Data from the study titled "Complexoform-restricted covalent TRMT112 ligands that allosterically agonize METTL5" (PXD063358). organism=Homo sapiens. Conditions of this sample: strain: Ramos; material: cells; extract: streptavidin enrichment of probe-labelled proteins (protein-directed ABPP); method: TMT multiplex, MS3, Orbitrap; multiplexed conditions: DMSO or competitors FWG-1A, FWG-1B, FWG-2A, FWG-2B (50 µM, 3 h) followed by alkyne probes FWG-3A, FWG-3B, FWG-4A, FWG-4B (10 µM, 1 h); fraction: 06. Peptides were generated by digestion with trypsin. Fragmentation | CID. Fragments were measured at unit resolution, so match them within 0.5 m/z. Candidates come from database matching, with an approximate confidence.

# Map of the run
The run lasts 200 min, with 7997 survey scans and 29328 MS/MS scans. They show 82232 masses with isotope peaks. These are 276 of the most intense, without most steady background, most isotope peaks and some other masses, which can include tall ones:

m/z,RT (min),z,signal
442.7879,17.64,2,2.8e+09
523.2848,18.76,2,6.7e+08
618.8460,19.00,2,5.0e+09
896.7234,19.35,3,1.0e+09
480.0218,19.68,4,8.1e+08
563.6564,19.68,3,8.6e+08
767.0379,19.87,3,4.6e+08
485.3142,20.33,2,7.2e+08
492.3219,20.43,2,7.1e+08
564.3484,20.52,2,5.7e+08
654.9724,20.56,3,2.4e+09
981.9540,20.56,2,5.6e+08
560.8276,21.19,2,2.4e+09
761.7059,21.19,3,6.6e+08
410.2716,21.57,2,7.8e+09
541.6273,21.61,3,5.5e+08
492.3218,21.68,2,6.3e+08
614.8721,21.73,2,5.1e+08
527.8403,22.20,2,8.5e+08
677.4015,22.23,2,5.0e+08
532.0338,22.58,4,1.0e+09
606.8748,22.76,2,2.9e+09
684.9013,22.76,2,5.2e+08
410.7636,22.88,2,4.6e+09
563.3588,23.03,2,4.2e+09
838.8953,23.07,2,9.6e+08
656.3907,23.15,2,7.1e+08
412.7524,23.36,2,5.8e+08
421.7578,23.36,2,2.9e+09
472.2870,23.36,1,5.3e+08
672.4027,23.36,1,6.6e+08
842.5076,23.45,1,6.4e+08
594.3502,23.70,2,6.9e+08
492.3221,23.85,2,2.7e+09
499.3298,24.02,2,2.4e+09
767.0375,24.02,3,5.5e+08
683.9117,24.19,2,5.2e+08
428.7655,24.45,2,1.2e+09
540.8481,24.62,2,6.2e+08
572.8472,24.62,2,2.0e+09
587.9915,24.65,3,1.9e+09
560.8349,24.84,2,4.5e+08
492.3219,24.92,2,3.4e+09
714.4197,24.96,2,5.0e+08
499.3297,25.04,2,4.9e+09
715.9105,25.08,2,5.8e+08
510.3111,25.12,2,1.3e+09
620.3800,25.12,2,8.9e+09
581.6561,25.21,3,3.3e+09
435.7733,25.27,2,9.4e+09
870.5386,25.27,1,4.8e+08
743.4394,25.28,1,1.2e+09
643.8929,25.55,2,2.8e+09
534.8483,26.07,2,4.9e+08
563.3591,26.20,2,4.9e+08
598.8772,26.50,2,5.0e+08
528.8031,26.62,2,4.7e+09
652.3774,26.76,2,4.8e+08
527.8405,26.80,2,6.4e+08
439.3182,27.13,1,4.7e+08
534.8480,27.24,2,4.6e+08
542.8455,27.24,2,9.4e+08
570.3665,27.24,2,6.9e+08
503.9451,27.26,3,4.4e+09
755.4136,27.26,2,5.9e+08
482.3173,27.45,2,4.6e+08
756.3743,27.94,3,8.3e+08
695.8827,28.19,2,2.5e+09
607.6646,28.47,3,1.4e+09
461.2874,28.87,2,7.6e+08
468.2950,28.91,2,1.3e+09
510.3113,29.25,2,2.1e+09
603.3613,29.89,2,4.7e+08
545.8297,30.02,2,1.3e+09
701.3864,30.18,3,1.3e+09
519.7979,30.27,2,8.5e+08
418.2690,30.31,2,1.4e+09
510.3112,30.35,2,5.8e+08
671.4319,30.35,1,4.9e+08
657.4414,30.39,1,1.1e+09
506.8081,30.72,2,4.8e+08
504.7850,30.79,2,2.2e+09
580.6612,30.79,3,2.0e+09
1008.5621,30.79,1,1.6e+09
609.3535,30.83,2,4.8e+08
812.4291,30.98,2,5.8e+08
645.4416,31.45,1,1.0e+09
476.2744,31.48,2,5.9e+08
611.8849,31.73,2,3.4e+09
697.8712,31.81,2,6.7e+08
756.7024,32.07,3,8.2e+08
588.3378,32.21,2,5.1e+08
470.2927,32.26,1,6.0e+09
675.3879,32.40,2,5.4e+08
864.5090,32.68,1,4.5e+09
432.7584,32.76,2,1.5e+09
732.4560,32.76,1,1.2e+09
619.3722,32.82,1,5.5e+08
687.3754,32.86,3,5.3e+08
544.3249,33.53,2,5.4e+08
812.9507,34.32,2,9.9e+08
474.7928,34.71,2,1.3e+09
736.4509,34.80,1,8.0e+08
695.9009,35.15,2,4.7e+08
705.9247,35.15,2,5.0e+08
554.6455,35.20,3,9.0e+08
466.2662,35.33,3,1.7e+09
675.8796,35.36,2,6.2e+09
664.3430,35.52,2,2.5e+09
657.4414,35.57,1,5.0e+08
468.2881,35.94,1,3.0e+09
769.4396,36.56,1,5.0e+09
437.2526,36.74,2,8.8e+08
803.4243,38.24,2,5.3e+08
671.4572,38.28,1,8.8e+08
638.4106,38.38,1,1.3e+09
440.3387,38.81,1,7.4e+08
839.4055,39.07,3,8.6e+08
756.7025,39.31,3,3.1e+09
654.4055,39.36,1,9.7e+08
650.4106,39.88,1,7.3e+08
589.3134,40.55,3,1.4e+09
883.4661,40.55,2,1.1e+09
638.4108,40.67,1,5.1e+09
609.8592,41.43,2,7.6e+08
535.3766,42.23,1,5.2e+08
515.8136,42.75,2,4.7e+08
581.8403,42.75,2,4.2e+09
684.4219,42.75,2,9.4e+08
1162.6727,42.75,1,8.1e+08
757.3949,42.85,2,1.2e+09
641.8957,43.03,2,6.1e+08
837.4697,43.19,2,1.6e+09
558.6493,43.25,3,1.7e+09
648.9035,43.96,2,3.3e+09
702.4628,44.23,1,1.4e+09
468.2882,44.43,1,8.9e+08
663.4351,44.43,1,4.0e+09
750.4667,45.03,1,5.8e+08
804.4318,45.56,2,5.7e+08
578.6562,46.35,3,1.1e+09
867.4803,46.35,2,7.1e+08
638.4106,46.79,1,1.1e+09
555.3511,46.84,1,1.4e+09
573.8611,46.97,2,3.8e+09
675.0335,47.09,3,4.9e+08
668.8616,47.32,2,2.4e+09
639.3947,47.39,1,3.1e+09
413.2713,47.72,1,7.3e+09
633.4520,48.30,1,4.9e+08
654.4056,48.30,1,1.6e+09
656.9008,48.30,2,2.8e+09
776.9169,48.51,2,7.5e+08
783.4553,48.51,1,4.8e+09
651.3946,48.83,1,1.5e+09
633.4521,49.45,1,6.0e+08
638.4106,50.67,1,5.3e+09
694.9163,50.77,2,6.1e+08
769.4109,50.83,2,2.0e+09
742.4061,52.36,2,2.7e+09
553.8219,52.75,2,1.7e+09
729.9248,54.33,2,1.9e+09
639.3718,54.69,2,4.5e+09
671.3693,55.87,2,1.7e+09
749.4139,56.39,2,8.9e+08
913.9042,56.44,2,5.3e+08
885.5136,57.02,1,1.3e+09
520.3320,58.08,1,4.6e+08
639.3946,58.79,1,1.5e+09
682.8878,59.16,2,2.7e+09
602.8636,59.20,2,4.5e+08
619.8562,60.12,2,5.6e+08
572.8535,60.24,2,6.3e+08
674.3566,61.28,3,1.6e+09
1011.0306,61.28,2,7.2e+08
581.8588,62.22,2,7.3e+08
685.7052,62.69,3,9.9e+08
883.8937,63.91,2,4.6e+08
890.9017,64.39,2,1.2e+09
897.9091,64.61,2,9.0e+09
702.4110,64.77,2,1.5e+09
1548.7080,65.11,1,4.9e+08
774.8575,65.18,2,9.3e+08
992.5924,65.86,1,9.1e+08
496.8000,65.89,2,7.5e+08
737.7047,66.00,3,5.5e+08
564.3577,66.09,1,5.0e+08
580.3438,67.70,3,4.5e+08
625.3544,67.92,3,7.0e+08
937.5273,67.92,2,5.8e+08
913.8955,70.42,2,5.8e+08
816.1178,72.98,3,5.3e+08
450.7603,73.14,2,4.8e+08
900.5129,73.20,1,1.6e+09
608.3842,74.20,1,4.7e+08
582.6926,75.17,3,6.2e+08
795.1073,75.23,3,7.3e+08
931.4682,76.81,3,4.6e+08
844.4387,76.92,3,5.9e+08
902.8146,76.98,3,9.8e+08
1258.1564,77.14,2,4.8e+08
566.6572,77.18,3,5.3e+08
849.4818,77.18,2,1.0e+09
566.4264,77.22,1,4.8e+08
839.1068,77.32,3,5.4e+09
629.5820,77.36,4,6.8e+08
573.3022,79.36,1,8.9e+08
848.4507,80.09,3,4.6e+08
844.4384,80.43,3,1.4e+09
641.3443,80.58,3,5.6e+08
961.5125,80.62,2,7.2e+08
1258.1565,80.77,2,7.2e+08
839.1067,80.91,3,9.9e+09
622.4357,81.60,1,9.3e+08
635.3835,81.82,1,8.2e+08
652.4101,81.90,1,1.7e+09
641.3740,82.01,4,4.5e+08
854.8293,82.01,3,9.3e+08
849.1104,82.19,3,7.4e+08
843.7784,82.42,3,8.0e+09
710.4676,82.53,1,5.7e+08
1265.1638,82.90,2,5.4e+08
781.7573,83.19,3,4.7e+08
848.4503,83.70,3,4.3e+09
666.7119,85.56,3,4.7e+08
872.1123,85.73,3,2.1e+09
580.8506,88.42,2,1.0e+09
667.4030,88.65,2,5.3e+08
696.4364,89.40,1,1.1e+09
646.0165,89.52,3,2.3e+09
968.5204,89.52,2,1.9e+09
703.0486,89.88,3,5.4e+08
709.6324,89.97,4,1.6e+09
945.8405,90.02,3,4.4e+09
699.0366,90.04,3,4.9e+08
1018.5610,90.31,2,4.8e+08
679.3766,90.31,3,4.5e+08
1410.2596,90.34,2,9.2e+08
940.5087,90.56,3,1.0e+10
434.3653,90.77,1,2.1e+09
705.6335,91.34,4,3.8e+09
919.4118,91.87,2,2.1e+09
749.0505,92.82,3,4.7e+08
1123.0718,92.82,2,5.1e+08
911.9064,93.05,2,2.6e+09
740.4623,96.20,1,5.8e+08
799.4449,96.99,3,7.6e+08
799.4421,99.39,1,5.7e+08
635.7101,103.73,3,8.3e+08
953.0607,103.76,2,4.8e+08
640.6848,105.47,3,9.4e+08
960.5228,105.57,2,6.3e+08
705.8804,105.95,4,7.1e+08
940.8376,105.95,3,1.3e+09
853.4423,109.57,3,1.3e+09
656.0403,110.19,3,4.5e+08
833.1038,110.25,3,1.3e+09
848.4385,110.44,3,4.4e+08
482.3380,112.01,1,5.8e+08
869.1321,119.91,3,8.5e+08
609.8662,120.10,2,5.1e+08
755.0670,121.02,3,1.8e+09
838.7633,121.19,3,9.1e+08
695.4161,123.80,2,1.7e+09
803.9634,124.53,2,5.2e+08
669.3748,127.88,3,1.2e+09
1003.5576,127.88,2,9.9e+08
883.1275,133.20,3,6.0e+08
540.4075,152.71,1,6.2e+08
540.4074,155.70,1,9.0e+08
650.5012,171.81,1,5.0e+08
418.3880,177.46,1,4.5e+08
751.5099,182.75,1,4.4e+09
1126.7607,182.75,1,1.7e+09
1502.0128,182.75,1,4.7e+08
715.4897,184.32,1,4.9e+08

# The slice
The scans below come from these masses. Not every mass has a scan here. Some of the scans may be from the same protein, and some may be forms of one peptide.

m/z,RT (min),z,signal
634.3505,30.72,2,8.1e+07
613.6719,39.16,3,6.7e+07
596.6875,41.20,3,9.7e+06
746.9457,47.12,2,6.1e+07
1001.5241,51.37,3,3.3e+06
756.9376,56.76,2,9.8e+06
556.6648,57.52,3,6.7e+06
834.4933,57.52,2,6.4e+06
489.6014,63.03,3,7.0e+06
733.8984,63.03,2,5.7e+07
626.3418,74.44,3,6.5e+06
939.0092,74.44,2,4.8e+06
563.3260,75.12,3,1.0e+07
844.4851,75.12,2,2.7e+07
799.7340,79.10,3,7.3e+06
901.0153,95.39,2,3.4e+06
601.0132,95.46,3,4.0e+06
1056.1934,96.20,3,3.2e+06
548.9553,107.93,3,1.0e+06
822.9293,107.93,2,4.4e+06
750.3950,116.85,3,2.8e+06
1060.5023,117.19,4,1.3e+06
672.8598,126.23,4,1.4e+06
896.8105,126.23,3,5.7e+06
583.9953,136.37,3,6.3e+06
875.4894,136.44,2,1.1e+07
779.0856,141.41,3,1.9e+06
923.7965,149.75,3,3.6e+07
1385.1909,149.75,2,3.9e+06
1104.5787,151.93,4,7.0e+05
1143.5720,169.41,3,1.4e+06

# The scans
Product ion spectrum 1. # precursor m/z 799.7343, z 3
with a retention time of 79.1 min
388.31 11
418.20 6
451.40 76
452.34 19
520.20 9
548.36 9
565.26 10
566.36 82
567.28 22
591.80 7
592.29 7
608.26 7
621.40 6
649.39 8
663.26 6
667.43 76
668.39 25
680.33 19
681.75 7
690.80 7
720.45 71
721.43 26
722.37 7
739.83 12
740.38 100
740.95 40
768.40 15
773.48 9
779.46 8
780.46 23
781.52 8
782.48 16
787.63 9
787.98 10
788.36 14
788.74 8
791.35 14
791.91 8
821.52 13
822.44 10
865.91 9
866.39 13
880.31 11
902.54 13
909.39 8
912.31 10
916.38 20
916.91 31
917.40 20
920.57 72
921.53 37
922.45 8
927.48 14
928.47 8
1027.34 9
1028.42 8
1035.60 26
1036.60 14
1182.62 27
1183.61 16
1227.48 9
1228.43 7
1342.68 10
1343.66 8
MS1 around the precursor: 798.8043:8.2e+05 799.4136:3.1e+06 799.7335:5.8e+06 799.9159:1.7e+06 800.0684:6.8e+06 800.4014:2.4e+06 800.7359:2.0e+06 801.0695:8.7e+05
Rank 1: [+304.2071]-SQTVTVDFC[+57.0215]QEMTDK[+304.2071]
Confidence: 99%
Competing matches: nothing close
Labelled peaks:
566.36 y2
667.43 y3
451.40 y1
920.57 b6
720.45 b4
921.53 b6 iso1
916.91 b13^2
1182.62 b8
1035.60 b7
721.43 b4 iso1
668.39 y3 iso1
567.28 y2 iso1
452.34 y1 iso1
1183.61 b8 iso1
927.48 y5
1036.60 b7 iso1
902.54 b6-18
866.39 b12^2
821.52 b5
739.83 y9^2
1342.68 b9
548.36 y2-18
520.20 b2
1343.66 b9 iso1
928.47 y5 iso1
649.39 y3-18
608.26 y7^2
591.80 b8^2
681.75 y8^2
621.40 b3

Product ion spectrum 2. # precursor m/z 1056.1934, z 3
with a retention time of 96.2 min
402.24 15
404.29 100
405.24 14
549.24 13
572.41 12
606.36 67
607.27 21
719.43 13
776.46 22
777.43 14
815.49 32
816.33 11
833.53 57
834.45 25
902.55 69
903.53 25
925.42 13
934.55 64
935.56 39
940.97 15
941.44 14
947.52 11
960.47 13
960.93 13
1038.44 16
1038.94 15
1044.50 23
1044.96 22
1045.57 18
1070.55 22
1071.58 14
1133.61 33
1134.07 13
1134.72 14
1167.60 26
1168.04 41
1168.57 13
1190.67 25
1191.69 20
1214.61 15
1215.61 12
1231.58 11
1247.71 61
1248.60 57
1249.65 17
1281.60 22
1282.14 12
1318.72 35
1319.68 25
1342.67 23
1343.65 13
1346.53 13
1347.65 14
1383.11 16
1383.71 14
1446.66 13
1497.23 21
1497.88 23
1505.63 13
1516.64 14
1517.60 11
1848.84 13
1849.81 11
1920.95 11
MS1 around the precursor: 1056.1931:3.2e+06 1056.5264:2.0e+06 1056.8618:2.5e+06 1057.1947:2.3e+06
Rank 1: [+304.2071]-VPADQSPAGSGAYEDVAGGAQTGGLGFNLR
Confidence: 99%
Competing matches: nothing close
Labelled peaks:
404.29 b1
902.55 b6
606.36 y5
934.55 y9
1247.71 y13
833.53 y8
1248.60 y13 iso1
1168.04 b22^2
935.56 y9 iso1
1318.72 y14
1133.61 y11
815.49 b5
903.53 b6 iso1
1190.67 y12
834.45 y8 iso1
1319.68 y14 iso1
1342.67 b12
776.46 y7
1281.60 b25^2
1070.55 b8
607.27 y5 iso1
1497.23 b29^2
1191.69 y12 iso1
1383.11 b27^2
402.24 y3
1214.61 b10
1071.58 b8 iso1
777.43 y7 iso1
405.24 b1 iso1
719.43 y6
925.42 b16^2
1848.84 b16
549.24 y4
960.47 b17^2
1343.65 b12 iso1
572.41 b3
1215.61 b10 iso1
816.33 b5 iso1
1231.58 y26-18^2
1849.81 b16 iso1

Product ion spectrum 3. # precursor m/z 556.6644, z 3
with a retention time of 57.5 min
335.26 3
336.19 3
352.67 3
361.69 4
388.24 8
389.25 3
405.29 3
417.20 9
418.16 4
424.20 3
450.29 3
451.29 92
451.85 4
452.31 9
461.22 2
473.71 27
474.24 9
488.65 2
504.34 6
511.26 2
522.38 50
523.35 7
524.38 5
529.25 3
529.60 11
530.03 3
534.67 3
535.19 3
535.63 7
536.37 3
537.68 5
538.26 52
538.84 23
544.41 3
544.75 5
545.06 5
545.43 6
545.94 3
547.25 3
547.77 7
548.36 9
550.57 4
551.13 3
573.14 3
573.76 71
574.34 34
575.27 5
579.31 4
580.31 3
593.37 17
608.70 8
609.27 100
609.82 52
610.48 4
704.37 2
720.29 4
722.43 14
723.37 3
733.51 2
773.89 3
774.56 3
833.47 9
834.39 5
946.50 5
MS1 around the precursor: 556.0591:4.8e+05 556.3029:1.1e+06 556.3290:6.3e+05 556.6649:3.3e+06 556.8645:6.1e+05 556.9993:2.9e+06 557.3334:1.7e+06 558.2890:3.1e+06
Rank 1: [+304.2071]-AESGALIEAAK[+304.2071]
Confidence: 99%
Competing matches: nothing close
Labelled peaks:
609.27 b10^2
451.29 y1
573.76 b9^2
538.26 b8^2
522.38 y2
473.71 b7^2
593.37 y3
722.43 y4
833.47 b6
417.20 b6^2
523.35 y2 iso1
504.34 y2-18
834.39 b6 iso1
946.50 b7
720.29 b5
723.37 y4 iso1

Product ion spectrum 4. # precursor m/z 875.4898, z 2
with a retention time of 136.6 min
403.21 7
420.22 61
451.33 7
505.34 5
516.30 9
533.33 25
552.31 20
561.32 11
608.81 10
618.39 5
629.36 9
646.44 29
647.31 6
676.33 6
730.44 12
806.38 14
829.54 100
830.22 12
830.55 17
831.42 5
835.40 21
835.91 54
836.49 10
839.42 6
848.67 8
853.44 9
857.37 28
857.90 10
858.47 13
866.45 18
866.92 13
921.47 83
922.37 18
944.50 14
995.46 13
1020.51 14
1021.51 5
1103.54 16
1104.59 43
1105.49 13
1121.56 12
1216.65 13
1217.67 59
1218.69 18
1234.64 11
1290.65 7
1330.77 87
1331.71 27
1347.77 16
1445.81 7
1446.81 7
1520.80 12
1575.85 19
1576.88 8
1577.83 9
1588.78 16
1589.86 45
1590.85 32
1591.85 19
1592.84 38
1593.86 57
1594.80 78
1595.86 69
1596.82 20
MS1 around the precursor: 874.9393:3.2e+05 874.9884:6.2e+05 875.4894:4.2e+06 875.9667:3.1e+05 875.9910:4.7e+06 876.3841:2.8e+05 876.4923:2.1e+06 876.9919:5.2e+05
Rank 1: [+304.2071]-DILC[+57.0215]DVTLIVER
Confidence: 99%
Competing matches: nothing close
Labelled peaks:
829.54 y7
1330.77 y11
921.47 b5
420.22 b1
1217.67 y10
1104.59 y9
646.44 b3
1331.71 y11 iso1
533.33 b2
1575.85 b11
866.45 prec-18^2
922.37 b5 iso1
1218.69 y10 iso1
1103.54 b7-18
1347.77 b9
806.38 b4
944.50 y8
1020.51 b6
1216.65 b8-18
1105.49 y9 iso1
730.44 y6
1121.56 b7
1234.64 b8
629.36 y5
516.30 y4
1576.88 b11 iso1
1446.81 b10
403.21 y3
647.31 b3 iso1
1021.51 b6 iso1
618.39 a3
505.34 a2

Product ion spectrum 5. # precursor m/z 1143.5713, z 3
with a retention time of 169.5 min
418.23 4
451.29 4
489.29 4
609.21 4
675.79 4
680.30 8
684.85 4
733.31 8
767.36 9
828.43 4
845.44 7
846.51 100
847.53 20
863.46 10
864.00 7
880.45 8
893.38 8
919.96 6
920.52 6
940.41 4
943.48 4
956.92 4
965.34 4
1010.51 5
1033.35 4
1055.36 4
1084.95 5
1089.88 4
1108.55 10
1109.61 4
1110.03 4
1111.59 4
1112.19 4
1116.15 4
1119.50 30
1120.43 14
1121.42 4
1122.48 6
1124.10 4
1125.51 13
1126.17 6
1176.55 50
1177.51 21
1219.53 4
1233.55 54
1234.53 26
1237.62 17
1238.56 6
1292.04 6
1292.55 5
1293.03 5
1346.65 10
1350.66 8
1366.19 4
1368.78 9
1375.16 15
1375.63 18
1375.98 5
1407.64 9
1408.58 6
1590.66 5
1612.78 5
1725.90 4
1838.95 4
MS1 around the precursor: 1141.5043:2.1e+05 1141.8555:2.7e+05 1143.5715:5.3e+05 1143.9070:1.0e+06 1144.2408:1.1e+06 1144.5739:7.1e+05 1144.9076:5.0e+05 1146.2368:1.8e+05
Rank 1: [+304.2071]-LAEDLPPNTLDELIDELGGPENVAEM[+15.9949]TGR
Confidence: 99%
Competing matches: nothing close
Labelled peaks:
846.51 b5
1233.55 y12
1176.55 y11
1119.50 y10
1234.53 y12 iso1
1177.51 y11 iso1
847.53 b5 iso1
1375.63 b23^2
1237.62 b9-18
1120.43 y10 iso1
1346.65 y13
863.46 b13^2
1368.78 b10
733.31 b4
893.38 y8
680.30 y6
919.96 b14^2
1292.04 y24^2
1612.78 b12
1590.66 y15
1838.95 b14
1725.90 b13
418.23 b1
943.48 b6
828.43 b5-18
1366.19 b23-18^2
609.21 y5
489.29 b2

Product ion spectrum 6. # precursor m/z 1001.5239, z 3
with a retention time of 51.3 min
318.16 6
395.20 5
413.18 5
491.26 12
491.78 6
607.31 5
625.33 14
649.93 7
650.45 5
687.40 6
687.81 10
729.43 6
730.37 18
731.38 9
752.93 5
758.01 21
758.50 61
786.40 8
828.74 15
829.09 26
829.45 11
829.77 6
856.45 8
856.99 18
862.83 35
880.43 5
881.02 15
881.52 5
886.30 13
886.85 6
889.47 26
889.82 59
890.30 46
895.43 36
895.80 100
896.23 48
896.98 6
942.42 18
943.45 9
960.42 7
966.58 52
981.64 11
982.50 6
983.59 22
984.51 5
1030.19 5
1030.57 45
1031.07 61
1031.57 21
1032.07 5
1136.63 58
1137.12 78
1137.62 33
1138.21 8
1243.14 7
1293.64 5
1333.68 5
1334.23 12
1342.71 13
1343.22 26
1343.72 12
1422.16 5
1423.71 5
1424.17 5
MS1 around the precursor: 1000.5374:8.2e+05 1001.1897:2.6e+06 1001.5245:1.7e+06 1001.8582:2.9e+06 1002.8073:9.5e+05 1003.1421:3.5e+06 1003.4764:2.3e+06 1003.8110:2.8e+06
Rank 1: [+304.2071]-EK[+304.2071]DSVMSANGK[+304.2071]PDPDTVPDS picked at isotope +1
Confidence: 65%
Competing matches: [+304.2071]-EK[+304.2071]DSVMSAN[+0.9840]GK[+304.2071]PDPDTVPDS (confidence 25%)
The 1 Da shift has two readings: isotope or deamidation.
Labelled peaks under the best match:
895.80 b17^3
1137.12 b13^2
1031.07 b11^2
758.50 b13^3
966.58 b19^3
862.83 b16^3
1343.22 b17^2
829.09 b15^3
730.37 y7
942.42 y9
491.26 b3^2
981.64 b3
687.81 y10^2 or b11^3
943.45 y9 iso1
731.38 y7 iso1
649.93 b6^2
318.16 y3
982.50 b3 iso1
1333.68 b17-18^2

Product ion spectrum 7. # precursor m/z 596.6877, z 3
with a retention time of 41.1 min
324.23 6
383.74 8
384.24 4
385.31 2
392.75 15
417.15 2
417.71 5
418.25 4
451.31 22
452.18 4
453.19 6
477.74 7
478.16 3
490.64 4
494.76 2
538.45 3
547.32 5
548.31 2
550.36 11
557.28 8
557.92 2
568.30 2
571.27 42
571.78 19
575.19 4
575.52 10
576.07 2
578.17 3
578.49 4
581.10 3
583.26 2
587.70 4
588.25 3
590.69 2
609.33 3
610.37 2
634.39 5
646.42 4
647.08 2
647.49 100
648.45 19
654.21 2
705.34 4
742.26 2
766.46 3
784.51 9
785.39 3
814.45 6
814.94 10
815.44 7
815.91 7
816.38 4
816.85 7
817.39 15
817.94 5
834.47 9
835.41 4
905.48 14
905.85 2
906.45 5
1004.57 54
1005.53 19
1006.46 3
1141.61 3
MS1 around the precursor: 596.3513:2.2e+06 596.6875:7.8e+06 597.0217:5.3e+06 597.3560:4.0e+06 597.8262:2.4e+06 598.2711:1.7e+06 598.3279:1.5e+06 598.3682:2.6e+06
Rank 1: [+304.2071]-ISEAEAVHPVK[+304.2071]
Confidence: 99%
Competing matches: nothing close
Labelled peaks:
647.49 y3
1004.57 b7
571.27 b8^2
451.31 y1
1005.53 b7 iso1
648.45 y3 iso1
392.75 y4^2
905.48 b6
550.36 y2
784.51 y4
834.47 b5
634.39 b3
417.71 b5^2
452.18 y1 iso1
705.34 b4
835.41 b5 iso1
766.46 y4-18
1141.61 b8
785.39 y4 iso1

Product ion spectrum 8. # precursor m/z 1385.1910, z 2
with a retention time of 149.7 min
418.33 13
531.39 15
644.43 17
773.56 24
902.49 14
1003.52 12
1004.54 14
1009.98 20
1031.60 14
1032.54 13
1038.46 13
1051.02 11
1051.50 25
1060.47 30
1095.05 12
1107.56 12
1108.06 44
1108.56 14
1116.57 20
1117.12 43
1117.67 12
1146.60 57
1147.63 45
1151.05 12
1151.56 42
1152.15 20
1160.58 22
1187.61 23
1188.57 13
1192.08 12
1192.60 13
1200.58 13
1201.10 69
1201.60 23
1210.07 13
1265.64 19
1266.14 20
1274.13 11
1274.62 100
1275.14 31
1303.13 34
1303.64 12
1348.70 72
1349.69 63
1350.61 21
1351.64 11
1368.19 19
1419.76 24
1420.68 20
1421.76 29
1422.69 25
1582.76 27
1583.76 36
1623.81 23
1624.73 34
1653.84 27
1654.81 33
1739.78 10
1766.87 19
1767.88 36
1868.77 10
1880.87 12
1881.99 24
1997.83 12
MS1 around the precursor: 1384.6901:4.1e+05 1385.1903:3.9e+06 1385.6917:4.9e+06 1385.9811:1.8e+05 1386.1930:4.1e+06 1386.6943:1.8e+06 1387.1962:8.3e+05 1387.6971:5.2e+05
Rank 1: [+304.2071]-LLLEEEDSDAYALNHTLSVEGF
Confidence: 99%
Competing matches: nothing close
Labelled peaks:
1274.62 b20^2
1348.70 b9
1349.69 b9 iso1
1146.60 b7
1147.63 b7 iso1
1303.13 b21^2
1654.81 b12 iso1
1421.76 y13
1582.76 b11
1653.84 b12
1422.69 y13 iso1
1419.76 b10
773.56 b4
1187.61 y11
1623.81 y15
1420.68 b10 iso1
1116.57 y10
1766.87 b13
644.43 b3
531.39 b2
1031.60 b6
902.49 b5
418.33 b1
1188.57 y11 iso1
1880.87 b14
1003.52 y9

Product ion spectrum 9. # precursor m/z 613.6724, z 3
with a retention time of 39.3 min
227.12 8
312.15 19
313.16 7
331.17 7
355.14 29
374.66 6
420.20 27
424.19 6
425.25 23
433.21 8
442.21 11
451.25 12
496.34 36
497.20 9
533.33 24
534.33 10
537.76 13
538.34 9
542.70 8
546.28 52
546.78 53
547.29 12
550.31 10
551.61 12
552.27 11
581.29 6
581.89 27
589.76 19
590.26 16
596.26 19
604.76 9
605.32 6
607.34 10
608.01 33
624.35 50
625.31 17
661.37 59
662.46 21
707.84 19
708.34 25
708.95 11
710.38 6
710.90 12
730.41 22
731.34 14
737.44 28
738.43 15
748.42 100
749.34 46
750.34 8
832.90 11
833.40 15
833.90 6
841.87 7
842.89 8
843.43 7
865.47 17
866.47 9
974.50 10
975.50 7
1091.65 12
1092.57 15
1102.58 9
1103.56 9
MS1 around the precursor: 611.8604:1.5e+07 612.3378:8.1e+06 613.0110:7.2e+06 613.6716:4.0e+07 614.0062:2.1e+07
Rank 1: [+304.2071]-DIQSPEQIQALHR
Confidence: 99%
Competing matches: nothing close
Labelled peaks:
748.42 b4
661.37 b3
546.78 y9^2
624.35 y5
749.34 b4 iso1
496.34 y4
608.01 prec-18^3
737.44 y6
420.20 b1
708.34 b10^2
533.33 b2
425.25 y3
730.41 b4-18
662.46 b3 iso1
312.15 y2
589.76 y10^2
625.31 y5 iso1
865.47 y7
738.43 y6 iso1
833.40 b12^2
1091.65 y9
552.27 b7^2
607.34 y5-17
974.50 b6
534.33 b2 iso1
866.47 y7 iso1
497.20 y4 iso1
1102.58 b7
433.21 y7^2
542.70 b7-18^2
975.50 b6 iso1
331.17 b3^2
424.19 y7-18^2
374.66 b4^2
710.38 y12^2

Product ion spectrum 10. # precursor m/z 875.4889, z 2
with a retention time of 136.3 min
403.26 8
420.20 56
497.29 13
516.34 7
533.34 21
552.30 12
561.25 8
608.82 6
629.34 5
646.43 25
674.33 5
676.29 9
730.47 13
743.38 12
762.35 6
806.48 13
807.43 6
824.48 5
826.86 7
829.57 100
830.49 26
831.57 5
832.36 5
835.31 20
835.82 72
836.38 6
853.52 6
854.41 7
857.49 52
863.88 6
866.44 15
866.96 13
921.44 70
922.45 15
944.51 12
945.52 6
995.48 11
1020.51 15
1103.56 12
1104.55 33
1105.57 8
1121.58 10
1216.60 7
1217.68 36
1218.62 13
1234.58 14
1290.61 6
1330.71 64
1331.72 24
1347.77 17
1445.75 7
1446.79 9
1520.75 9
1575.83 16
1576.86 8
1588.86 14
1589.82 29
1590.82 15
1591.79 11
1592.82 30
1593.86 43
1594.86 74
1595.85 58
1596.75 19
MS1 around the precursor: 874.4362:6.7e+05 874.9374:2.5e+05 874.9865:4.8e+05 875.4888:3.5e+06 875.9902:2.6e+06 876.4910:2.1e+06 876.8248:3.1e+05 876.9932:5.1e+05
Same precursor as scan 4 and at about the same time. Recurring here: that scan's y4, y5, y6, y7, y8, y9, y10 and y11.
Rank 1: [+304.2071]-DILC[+57.0215]DVTLIVER
Confidence: 99%
Competing matches: nothing close
Labelled peaks:
829.57 y7
921.44 b5
1330.71 y11
420.20 b1
1217.68 y10
1104.55 y9
830.49 y7 iso1
646.43 b3
1331.72 y11 iso1
533.34 b2
1347.77 b9
1575.83 b11
922.45 b5 iso1
866.44 prec-18^2
1020.51 b6
1234.58 b8
806.48 b4
1218.62 y10 iso1
730.47 y6
1103.56 b7-18
944.51 y8
1121.58 b7
1446.79 b10
1576.86 b11 iso1
403.26 y3
1105.57 y9 iso1
516.34 y4
1216.60 b8-18
807.43 b4 iso1
945.52 y8 iso1
629.34 y5

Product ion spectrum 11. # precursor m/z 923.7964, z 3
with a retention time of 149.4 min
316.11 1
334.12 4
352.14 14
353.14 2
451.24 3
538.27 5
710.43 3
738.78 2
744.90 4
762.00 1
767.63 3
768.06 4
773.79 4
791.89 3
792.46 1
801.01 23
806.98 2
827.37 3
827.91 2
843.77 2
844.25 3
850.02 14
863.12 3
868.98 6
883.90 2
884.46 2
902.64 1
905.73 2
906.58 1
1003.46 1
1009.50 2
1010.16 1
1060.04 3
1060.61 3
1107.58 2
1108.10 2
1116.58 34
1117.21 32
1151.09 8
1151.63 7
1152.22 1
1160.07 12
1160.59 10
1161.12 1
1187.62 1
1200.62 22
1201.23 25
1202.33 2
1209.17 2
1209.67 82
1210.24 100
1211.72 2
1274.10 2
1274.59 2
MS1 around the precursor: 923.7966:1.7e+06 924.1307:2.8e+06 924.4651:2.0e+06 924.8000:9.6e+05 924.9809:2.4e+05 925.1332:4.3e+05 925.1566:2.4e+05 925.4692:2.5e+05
Rank 1: [+304.2071]-LLLEEEDSDAYALNHTLSVEGF
Confidence: 99%
Competing matches: nothing close
Labelled peaks:
1209.67 b19^2
1116.58 y10
1200.62 b19-18^2
352.14 y3
1160.07 b18^2
1151.09 b18-18^2
538.27 y5
334.12 y3-18
791.89 b11^2
827.37 b12^2
1060.04 b16^2
451.24 y4
710.43 b10^2
1009.50 b15^2
883.90 b13^2
353.14 y3 iso1
1187.62 y11

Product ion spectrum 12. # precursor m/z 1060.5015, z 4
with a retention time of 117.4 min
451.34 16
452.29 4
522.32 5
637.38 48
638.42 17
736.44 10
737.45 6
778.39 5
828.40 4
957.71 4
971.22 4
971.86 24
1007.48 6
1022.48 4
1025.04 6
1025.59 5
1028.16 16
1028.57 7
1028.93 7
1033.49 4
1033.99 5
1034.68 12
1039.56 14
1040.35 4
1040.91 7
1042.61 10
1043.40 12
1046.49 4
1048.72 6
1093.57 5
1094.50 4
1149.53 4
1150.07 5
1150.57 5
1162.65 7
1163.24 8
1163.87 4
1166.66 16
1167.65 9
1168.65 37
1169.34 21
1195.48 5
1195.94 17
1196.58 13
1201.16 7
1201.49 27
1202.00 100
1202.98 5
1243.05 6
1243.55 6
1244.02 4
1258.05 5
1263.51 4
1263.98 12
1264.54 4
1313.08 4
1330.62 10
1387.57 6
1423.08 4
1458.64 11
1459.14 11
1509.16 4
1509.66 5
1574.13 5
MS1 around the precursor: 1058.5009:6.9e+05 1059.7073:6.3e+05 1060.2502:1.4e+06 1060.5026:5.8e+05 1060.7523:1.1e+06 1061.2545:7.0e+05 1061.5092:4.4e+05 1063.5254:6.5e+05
Rank 1: [+304.2071]-GLSSEFQ[+0.9840]IPTASEDHSGSYWC[+57.0215]EAATEDNQVWK[+304.2071]
Confidence: 55%
Competing matches: [+304.2071]-GLSSEFQIPTASEDHSGSYWC[+57.0215]EAATEDNQVWK[+304.2071] picked at isotope +1 (confidence 35%)
The 1 Da shift has two readings: isotope or deamidation.
Labelled peaks under the best match:
637.38 y2
638.42 y2 iso1
451.34 y1
1458.64 b24^2
736.44 y3
1243.05 b20^2
1387.57 b22^2
737.45 y3 iso1
778.39 b5
1150.07 b19^2
1093.57 y6
1149.53 b8-18
1423.08 b23^2
1509.16 b25^2
452.29 y1 iso1
1094.50 y6 iso1

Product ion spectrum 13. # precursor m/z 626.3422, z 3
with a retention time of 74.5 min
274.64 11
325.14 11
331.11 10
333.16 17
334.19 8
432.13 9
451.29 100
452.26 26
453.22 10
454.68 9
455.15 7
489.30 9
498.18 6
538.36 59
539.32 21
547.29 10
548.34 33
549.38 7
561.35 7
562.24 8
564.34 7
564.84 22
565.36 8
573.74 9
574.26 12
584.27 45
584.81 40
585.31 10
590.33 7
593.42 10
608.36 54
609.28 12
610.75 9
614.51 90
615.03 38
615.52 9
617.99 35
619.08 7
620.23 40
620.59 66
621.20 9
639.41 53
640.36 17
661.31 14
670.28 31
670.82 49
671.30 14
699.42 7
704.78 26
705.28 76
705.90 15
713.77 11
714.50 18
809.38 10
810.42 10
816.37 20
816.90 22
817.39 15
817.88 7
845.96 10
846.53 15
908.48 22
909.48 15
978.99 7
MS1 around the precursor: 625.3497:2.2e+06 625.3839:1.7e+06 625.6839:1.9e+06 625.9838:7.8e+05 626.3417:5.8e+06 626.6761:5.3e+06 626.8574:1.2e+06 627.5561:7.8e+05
Rank 1: [+304.2071]-LEFDVSDGATSK[+304.2071]
Confidence: 99%
Competing matches: nothing close
Labelled peaks:
451.29 y1
620.59 prec-18^3
538.36 y2
639.41 y3
670.82 b10^2
584.27 b8^2
452.26 y1 iso1
908.48 b5
539.32 y2 iso1
640.36 y3 iso1
909.48 b5 iso1
713.77 b11^2
547.29 b2
809.38 b4
489.30 b6-18^2
498.18 b6^2

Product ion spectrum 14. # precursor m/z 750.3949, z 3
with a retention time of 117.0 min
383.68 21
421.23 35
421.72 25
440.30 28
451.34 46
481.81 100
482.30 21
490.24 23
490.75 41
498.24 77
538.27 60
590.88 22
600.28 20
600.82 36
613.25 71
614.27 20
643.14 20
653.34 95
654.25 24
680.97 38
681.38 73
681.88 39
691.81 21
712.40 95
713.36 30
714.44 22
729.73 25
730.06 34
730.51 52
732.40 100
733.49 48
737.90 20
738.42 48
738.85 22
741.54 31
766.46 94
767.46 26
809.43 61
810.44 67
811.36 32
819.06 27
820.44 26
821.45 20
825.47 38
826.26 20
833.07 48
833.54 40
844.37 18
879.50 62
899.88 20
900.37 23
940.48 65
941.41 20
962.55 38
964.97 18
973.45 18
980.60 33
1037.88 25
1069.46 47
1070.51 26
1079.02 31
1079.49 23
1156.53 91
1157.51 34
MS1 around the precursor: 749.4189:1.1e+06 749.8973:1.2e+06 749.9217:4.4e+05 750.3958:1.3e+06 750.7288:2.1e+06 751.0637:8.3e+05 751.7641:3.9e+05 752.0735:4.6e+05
Rank 1: [+304.2071]-GQYILTLSEDIVDGHER
Confidence: 99%
Competing matches: nothing close
Labelled peaks:
653.34 b3
712.40 y6
766.46 b4
1156.53 y10
498.24 y4
613.25 y5
940.48 y8
879.50 b5
1069.46 y9
825.47 y7
962.55 b6-18
1157.51 y10 iso1
980.60 b6
713.36 y6 iso1
440.30 b5^2
819.06 b12^2
767.46 b4 iso1
1070.51 y9 iso1
654.25 b3 iso1
490.24 b2
590.88 b8^2
614.27 y5 iso1
941.41 y8 iso1
973.45 b15^2
964.97 b15-17^2 or b15-18^2

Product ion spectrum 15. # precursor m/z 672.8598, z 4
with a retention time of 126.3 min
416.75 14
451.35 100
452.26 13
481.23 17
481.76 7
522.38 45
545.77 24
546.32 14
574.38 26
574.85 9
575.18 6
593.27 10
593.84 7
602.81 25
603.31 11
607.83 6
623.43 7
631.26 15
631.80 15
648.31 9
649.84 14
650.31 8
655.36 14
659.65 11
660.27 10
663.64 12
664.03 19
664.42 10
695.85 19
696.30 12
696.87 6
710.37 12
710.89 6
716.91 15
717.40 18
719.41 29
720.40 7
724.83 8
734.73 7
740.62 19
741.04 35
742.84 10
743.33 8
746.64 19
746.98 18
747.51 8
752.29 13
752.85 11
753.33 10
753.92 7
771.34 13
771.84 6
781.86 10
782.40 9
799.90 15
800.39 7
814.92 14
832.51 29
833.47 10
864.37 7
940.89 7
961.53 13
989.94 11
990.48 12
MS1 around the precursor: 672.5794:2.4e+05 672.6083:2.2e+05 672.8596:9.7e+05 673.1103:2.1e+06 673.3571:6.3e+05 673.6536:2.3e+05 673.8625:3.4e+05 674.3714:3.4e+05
Rank 1: [+304.2071]-TLEALEEGGGELNDFVSTAK[+304.2071]
Confidence: 99%
Competing matches: nothing close
Labelled peaks:
451.35 y1
522.38 y2
832.51 b5
719.41 b4
695.85 b11^2
799.90 y13^2
961.53 b6
452.26 y1 iso1
771.34 y12^2
710.37 y4
989.94 b16^2
833.47 b5 iso1
742.84 y11^2
648.31 b3
623.43 y3
864.37 y14^2
720.40 b4 iso1

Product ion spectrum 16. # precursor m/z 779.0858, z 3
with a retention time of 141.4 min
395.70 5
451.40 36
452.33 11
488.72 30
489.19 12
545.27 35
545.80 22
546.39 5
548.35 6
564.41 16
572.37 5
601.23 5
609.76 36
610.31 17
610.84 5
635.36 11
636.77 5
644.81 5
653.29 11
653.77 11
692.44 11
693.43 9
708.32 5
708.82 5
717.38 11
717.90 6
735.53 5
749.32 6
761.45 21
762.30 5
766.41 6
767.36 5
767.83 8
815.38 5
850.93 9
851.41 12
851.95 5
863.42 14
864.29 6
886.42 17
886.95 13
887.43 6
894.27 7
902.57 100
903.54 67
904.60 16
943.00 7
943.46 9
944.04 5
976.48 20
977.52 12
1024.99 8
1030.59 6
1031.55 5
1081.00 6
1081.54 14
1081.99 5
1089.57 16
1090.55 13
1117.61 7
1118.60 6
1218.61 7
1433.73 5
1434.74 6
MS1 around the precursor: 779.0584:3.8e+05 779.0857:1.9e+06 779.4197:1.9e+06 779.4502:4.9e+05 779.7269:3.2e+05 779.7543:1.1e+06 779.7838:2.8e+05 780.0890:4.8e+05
Rank 1: [+304.2071]-EDAENLLESQPLGSFLIR
Confidence: 99%
Competing matches: nothing close
Labelled peaks:
902.57 y8
903.54 y8 iso1
609.76 b8^2
545.27 b7^2
488.72 b6^2
976.48 b6
1089.57 b7
1081.54 b17^2
863.42 b5
1090.55 b7 iso1
977.52 b6 iso1
851.41 b13^2
653.77 b9^2
692.44 y6
717.38 b10^2
635.36 y5
1024.99 b16^2
1117.61 y10
1218.61 b8
1030.59 y9
864.29 b5 iso1
548.35 y4
1434.74 b10 iso1
1118.60 y10 iso1
749.32 b4
1433.73 b10
708.32 b10-18^2
1031.55 y9 iso1

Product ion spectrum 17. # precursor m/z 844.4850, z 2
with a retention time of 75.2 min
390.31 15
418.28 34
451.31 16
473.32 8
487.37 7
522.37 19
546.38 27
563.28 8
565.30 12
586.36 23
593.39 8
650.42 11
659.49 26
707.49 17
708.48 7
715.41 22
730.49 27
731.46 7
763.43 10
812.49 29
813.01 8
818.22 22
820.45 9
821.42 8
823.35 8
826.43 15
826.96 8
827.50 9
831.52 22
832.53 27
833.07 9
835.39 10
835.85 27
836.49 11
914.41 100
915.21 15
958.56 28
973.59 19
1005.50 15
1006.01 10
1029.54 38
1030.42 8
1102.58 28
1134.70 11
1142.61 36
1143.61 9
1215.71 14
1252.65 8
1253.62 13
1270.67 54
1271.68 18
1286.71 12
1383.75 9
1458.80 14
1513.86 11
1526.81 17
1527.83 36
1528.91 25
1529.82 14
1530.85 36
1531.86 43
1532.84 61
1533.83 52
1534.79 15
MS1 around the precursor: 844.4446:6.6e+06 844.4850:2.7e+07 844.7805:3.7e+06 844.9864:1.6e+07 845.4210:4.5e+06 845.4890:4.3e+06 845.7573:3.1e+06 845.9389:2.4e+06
Rank 1: [+304.2071]-LQLANEEIAQVR
Confidence: 99%
Competing matches: nothing close
Labelled peaks:
1270.67 y11
1029.54 y9
1142.61 y10
418.28 b1
1102.58 b7
958.56 y8
546.38 b2
730.49 b4
659.49 b3
586.36 y5
715.41 y6
973.59 b6
1271.68 y11 iso1
390.31 a1
826.43 b5-18 or y7-18
1215.71 b8
1253.62 y11-17
1286.71 b9
1513.86 b11
835.39 prec-18^2
1143.61 y10 iso1
1252.65 y11-18
473.32 y4
1030.42 y9 iso1
731.46 b4 iso1

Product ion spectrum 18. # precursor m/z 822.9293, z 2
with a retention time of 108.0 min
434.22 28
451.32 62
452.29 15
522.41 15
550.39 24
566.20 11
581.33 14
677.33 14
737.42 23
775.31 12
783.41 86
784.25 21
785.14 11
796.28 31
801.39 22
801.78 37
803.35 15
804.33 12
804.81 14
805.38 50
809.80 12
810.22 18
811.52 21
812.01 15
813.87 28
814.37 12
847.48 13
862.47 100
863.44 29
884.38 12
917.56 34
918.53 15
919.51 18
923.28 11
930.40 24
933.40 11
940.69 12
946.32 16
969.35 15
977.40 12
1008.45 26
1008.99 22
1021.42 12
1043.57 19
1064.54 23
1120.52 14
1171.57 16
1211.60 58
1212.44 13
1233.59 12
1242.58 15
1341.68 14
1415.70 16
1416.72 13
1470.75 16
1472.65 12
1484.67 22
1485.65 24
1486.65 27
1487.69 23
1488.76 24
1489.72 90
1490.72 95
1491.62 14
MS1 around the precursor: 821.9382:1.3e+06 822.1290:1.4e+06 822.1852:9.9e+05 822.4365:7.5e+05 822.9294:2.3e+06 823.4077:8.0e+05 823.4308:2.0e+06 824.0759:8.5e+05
Rank 1: [+304.2071]-EFSDFIQAVER
Confidence: 99%
Competing matches: nothing close
Labelled peaks:
862.47 y7
783.41 b4
1211.60 y10
863.44 y7 iso1
813.87 prec-18^2
434.22 b1
930.40 b5
1064.54 y9
784.25 b4 iso1
1043.57 b6
1171.57 b7
1470.75 b10
1242.58 b8
1341.68 b9
581.33 b2
1212.44 y10 iso1
977.40 y8

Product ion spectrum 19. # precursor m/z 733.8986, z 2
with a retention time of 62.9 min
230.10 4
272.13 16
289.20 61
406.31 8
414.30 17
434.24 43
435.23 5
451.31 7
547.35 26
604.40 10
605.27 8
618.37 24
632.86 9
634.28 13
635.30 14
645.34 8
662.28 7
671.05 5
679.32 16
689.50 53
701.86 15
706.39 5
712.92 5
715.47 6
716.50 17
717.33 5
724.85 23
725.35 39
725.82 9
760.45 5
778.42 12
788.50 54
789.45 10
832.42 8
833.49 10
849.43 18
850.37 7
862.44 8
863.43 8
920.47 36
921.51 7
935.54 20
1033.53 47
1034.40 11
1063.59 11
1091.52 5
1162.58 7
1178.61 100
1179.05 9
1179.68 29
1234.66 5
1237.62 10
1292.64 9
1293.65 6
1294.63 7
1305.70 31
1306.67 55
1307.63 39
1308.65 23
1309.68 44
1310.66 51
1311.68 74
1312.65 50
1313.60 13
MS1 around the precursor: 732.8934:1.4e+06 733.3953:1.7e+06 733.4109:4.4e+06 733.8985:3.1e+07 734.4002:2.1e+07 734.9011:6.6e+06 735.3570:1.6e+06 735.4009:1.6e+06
Rank 1: [+304.2071]-EIAAVFQDNR
Confidence: 99%
Competing matches: nothing close
Labelled peaks:
1178.61 b8
289.20 y2
788.50 b5
689.50 b4
1033.53 y9
434.24 b1
920.47 y8
547.35 b2
618.37 b3
724.85 prec-18^2
935.54 b6
849.43 y7
679.32 y5
272.13 y2-17
778.42 y6
1034.40 y9 iso1
1063.59 b7
789.45 b5 iso1
1292.64 b9
832.42 y7-17
406.31 a1
662.28 y5-17
921.51 y8 iso1
850.37 y7 iso1
1293.65 b9 iso1
435.23 b1 iso1

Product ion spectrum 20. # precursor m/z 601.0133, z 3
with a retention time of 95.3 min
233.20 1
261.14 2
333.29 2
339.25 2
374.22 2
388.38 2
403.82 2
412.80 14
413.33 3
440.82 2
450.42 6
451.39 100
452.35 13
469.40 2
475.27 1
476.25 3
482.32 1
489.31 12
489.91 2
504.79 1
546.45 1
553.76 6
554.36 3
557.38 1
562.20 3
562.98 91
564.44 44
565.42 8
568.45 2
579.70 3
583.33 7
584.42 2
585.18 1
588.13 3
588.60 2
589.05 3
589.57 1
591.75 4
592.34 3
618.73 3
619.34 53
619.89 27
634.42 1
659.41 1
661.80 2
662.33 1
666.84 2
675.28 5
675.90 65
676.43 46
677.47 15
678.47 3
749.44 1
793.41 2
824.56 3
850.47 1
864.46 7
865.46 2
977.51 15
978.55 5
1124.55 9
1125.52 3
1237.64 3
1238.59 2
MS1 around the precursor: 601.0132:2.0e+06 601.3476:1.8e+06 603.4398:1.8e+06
Rank 1: [+304.2071]-NAEMARM[+15.9949]LLK[+304.2071]
Confidence: 95%
Competing matches: nothing close
Labelled peaks:
451.39 y1
562.98 b7^2
675.90 b9^2
619.34 b3 or b8^2
564.44 y2
977.51 b6
677.47 y3
412.80 y4^2
452.35 y1 iso1
489.31 b6^2
1124.55 b7
565.42 y2 iso1
553.76 b7-18^2
978.55 b6 iso1
591.75 y7^2
824.56 y4
1125.52 b7 iso1
1237.64 b8
678.47 y3 iso1
339.25 y3^2
1238.59 b8 iso1

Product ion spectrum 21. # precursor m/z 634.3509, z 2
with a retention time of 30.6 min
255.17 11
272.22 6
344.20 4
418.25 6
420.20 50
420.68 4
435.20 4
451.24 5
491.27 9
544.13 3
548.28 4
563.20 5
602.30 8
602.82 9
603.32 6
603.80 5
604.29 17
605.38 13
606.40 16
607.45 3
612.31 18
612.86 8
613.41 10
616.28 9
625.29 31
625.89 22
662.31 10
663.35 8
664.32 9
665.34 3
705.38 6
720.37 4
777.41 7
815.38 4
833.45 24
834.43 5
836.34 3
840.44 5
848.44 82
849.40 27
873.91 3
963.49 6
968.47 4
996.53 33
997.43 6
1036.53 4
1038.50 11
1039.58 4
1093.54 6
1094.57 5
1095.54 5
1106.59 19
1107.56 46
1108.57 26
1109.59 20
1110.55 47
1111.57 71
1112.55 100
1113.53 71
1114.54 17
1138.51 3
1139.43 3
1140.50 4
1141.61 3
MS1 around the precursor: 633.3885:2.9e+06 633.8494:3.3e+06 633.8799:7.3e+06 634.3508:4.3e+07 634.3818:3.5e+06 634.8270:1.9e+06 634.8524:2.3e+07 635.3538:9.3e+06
Rank 1: [+304.2071]-DALTQYPR
Confidence: 99%
Competing matches: nothing close
Labelled peaks:
848.44 y7
420.20 b1
996.53 b6
625.29 prec-18^2
849.40 y7 iso1
833.45 b5
604.29 b3
255.17 y2-17
664.32 y5
491.27 b2
777.41 y6
418.25 y3-17
997.43 b6 iso1
705.38 b4
272.22 y2
1093.54 b7
834.43 b5 iso1
563.20 y4
815.38 b5-18
435.20 y3
665.34 y5 iso1

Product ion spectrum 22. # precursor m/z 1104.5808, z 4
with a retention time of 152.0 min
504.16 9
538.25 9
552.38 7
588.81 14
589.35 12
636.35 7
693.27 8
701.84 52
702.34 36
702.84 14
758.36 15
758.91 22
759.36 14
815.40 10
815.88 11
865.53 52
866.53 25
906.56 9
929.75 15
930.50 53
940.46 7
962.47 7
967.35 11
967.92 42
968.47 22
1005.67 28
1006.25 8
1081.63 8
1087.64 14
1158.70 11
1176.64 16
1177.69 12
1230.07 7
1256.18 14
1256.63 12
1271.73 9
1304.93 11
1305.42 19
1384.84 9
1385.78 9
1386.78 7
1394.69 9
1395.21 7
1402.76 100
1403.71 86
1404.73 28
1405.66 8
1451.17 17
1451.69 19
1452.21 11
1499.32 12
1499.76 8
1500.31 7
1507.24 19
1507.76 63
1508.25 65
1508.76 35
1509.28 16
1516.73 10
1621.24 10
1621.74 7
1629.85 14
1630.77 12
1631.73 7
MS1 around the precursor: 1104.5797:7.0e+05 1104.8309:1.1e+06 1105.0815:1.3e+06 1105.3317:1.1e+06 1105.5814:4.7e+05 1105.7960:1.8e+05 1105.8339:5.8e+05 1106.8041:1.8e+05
Rank 1: DQM[+15.9949]LPEPISFEAAAIPVAEK[+304.2071]EEALLPEPDVPTDTK[+304.2071]
Confidence: 90%
Competing matches: nothing close
Labelled peaks:
1402.76 y10
1403.71 y10 iso1
1507.76 b25^2
865.53 y5
701.84 y10^2
866.53 y5 iso1
758.91 b14^2 or y11^2
1451.17 b24^2
1176.64 y8
929.75 y20^3
1629.85 b15
588.81 y8^2
1177.69 y8 iso1
1630.77 b15 iso1
1304.93 y31^3
967.35 y21^3
815.40 b15^2 or y12^2
1516.73 b14
1394.69 b23^2
504.16 b4
1384.84 y20-18^2 or y10-18
1499.76 b14-17
940.46 b8
1621.74 y25^2
552.38 y2

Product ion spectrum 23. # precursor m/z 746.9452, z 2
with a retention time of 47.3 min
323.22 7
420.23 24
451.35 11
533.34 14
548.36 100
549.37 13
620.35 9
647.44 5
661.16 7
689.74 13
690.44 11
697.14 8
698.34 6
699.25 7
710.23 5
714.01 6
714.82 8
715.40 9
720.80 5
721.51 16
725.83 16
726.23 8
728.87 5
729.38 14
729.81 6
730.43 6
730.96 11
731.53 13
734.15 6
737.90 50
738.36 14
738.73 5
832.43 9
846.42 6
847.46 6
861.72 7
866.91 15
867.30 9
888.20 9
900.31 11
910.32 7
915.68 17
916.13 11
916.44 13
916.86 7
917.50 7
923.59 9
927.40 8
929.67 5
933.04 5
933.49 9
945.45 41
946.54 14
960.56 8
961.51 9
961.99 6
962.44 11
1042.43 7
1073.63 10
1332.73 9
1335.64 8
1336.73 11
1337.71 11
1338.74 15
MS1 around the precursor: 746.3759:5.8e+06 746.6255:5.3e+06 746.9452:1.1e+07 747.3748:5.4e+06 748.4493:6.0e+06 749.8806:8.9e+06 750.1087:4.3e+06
Rank 1: [+304.2071]-DLSEPVPK[+304.2071]
Confidence: 98%
Competing matches: nothing close
Labelled peaks:
548.36 y2
737.90 prec-18^2
945.45 b6
420.23 b1
946.54 b6 iso1
533.34 b2
549.37 y2 iso1
451.35 y1
1073.63 y7
620.35 b3
927.40 b6-18
960.56 y6
1042.43 b7
846.42 b5
647.44 y3

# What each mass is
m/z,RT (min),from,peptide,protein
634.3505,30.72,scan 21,[+304.2071]-DALTQYPR,BACH2
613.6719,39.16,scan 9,[+304.2071]-DIQSPEQIQALHR,BACH2
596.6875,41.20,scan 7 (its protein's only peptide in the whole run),[+304.2071]-ISEAEAVHPVK[+304.2071],MLYCD (rests on one peptide)
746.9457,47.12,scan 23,[+304.2071]-DLSEPVPK[+304.2071],BACH2
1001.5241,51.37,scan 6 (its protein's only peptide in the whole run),[+304.2071]-EK[+304.2071]DSVMSANGK[+304.2071]PDPDTVPDS picked at isotope +1 (uncertain),MRPL10 (rests on one peptide)
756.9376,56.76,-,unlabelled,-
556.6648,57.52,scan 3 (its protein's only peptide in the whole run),[+304.2071]-AESGALIEAAK[+304.2071],CNOT10 (rests on one peptide)
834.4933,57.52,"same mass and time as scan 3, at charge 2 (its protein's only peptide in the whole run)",[+304.2071]-AESGALIEAAK[+304.2071],CNOT10 (rests on one peptide)
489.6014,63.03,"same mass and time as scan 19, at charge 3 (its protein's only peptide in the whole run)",[+304.2071]-EIAAVFQDNR,MRPL10 (rests on one peptide)
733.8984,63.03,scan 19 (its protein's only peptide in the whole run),[+304.2071]-EIAAVFQDNR,MRPL10 (rests on one peptide)
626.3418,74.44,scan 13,[+304.2071]-LEFDVSDGATSK[+304.2071],TACC3
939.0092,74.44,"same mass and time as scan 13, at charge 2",[+304.2071]-LEFDVSDGATSK[+304.2071],TACC3
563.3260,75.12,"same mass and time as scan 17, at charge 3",[+304.2071]-LQLANEEIAQVR,TACC3
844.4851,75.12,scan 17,[+304.2071]-LQLANEEIAQVR,TACC3
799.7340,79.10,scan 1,[+304.2071]-SQTVTVDFC[+57.0215]QEMTDK[+304.2071],BACH2
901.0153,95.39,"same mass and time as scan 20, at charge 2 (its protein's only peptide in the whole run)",[+304.2071]-NAEMARM[+15.9949]LLK[+304.2071],PLA2G6 (rests on one peptide)
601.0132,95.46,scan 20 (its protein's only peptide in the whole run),[+304.2071]-NAEMARM[+15.9949]LLK[+304.2071],PLA2G6 (rests on one peptide)
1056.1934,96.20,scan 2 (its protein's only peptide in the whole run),[+304.2071]-VPADQSPAGSGAYEDVAGGAQTGGLGFNLR,PTPN18 (rests on one peptide)
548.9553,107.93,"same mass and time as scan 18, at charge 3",[+304.2071]-EFSDFIQAVER,SBNO1
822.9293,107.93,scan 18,[+304.2071]-EFSDFIQAVER,SBNO1
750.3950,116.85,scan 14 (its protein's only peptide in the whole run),[+304.2071]-GQYILTLSEDIVDGHER,KAT5 (rests on one peptide)
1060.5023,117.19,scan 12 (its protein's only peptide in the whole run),[+304.2071]-GLSSEFQ[+0.9840]IPTASEDHSGSYWC[+57.0215]EAATEDNQVWK[+304.2071] (uncertain),FCRLA (rests on one peptide)
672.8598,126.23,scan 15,[+304.2071]-TLEALEEGGGELNDFVSTAK[+304.2071],SBNO1
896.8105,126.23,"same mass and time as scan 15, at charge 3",[+304.2071]-TLEALEEGGGELNDFVSTAK[+304.2071],SBNO1
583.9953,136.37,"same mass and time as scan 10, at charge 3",[+304.2071]-DILC[+57.0215]DVTLIVER,BACH2
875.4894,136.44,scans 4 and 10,[+304.2071]-DILC[+57.0215]DVTLIVER,BACH2
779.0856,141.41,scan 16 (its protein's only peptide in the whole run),[+304.2071]-EDAENLLESQPLGSFLIR,HSH2D (rests on one peptide)
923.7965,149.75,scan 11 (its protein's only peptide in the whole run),[+304.2071]-LLLEEEDSDAYALNHTLSVEGF,POU2AF1 (rests on one peptide)
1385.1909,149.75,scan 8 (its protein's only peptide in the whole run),[+304.2071]-LLLEEEDSDAYALNHTLSVEGF,POU2AF1 (rests on one peptide)
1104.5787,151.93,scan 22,DQM[+15.9949]LPEPISFEAAAIPVAEK[+304.2071]EEALLPEPDVPTDTK[+304.2071],BACH2
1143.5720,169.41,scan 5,[+304.2071]-LAEDLPPNTLDELIDELGGPENVAEM[+15.9949]TGR,SBNO1

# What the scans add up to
- Scans 1, 4, 9, 10, 21, 22 and 23: 6 peptides of Transcription regulator protein BACH2 (BACH2, Q9BYV9). These scans cover residues 34-45, 183-217, 223-230, 457-464, 716-728 and 815-829 of its 841 residues.
- Scans 5, 15 and 18: 3 peptides of Protein strawberry notch homolog 1 (SBNO1, A3KN83). These scans cover residues 502-512, 639-658 and 865-893 of its 1393 residues.
- Scans 6 and 19: 2 peptides of Large ribosomal subunit protein uL10m (MRPL10, Q7Z7H8). These scans cover residues 85-94 and 242-261 of its 261 residues.
- Scans 13 and 17: 2 peptides of Transforming acidic coiled-coil-containing protein 3 (TACC3, Q9Y6A5). These scans cover residues 338-349 and 775-786 of its 838 residues.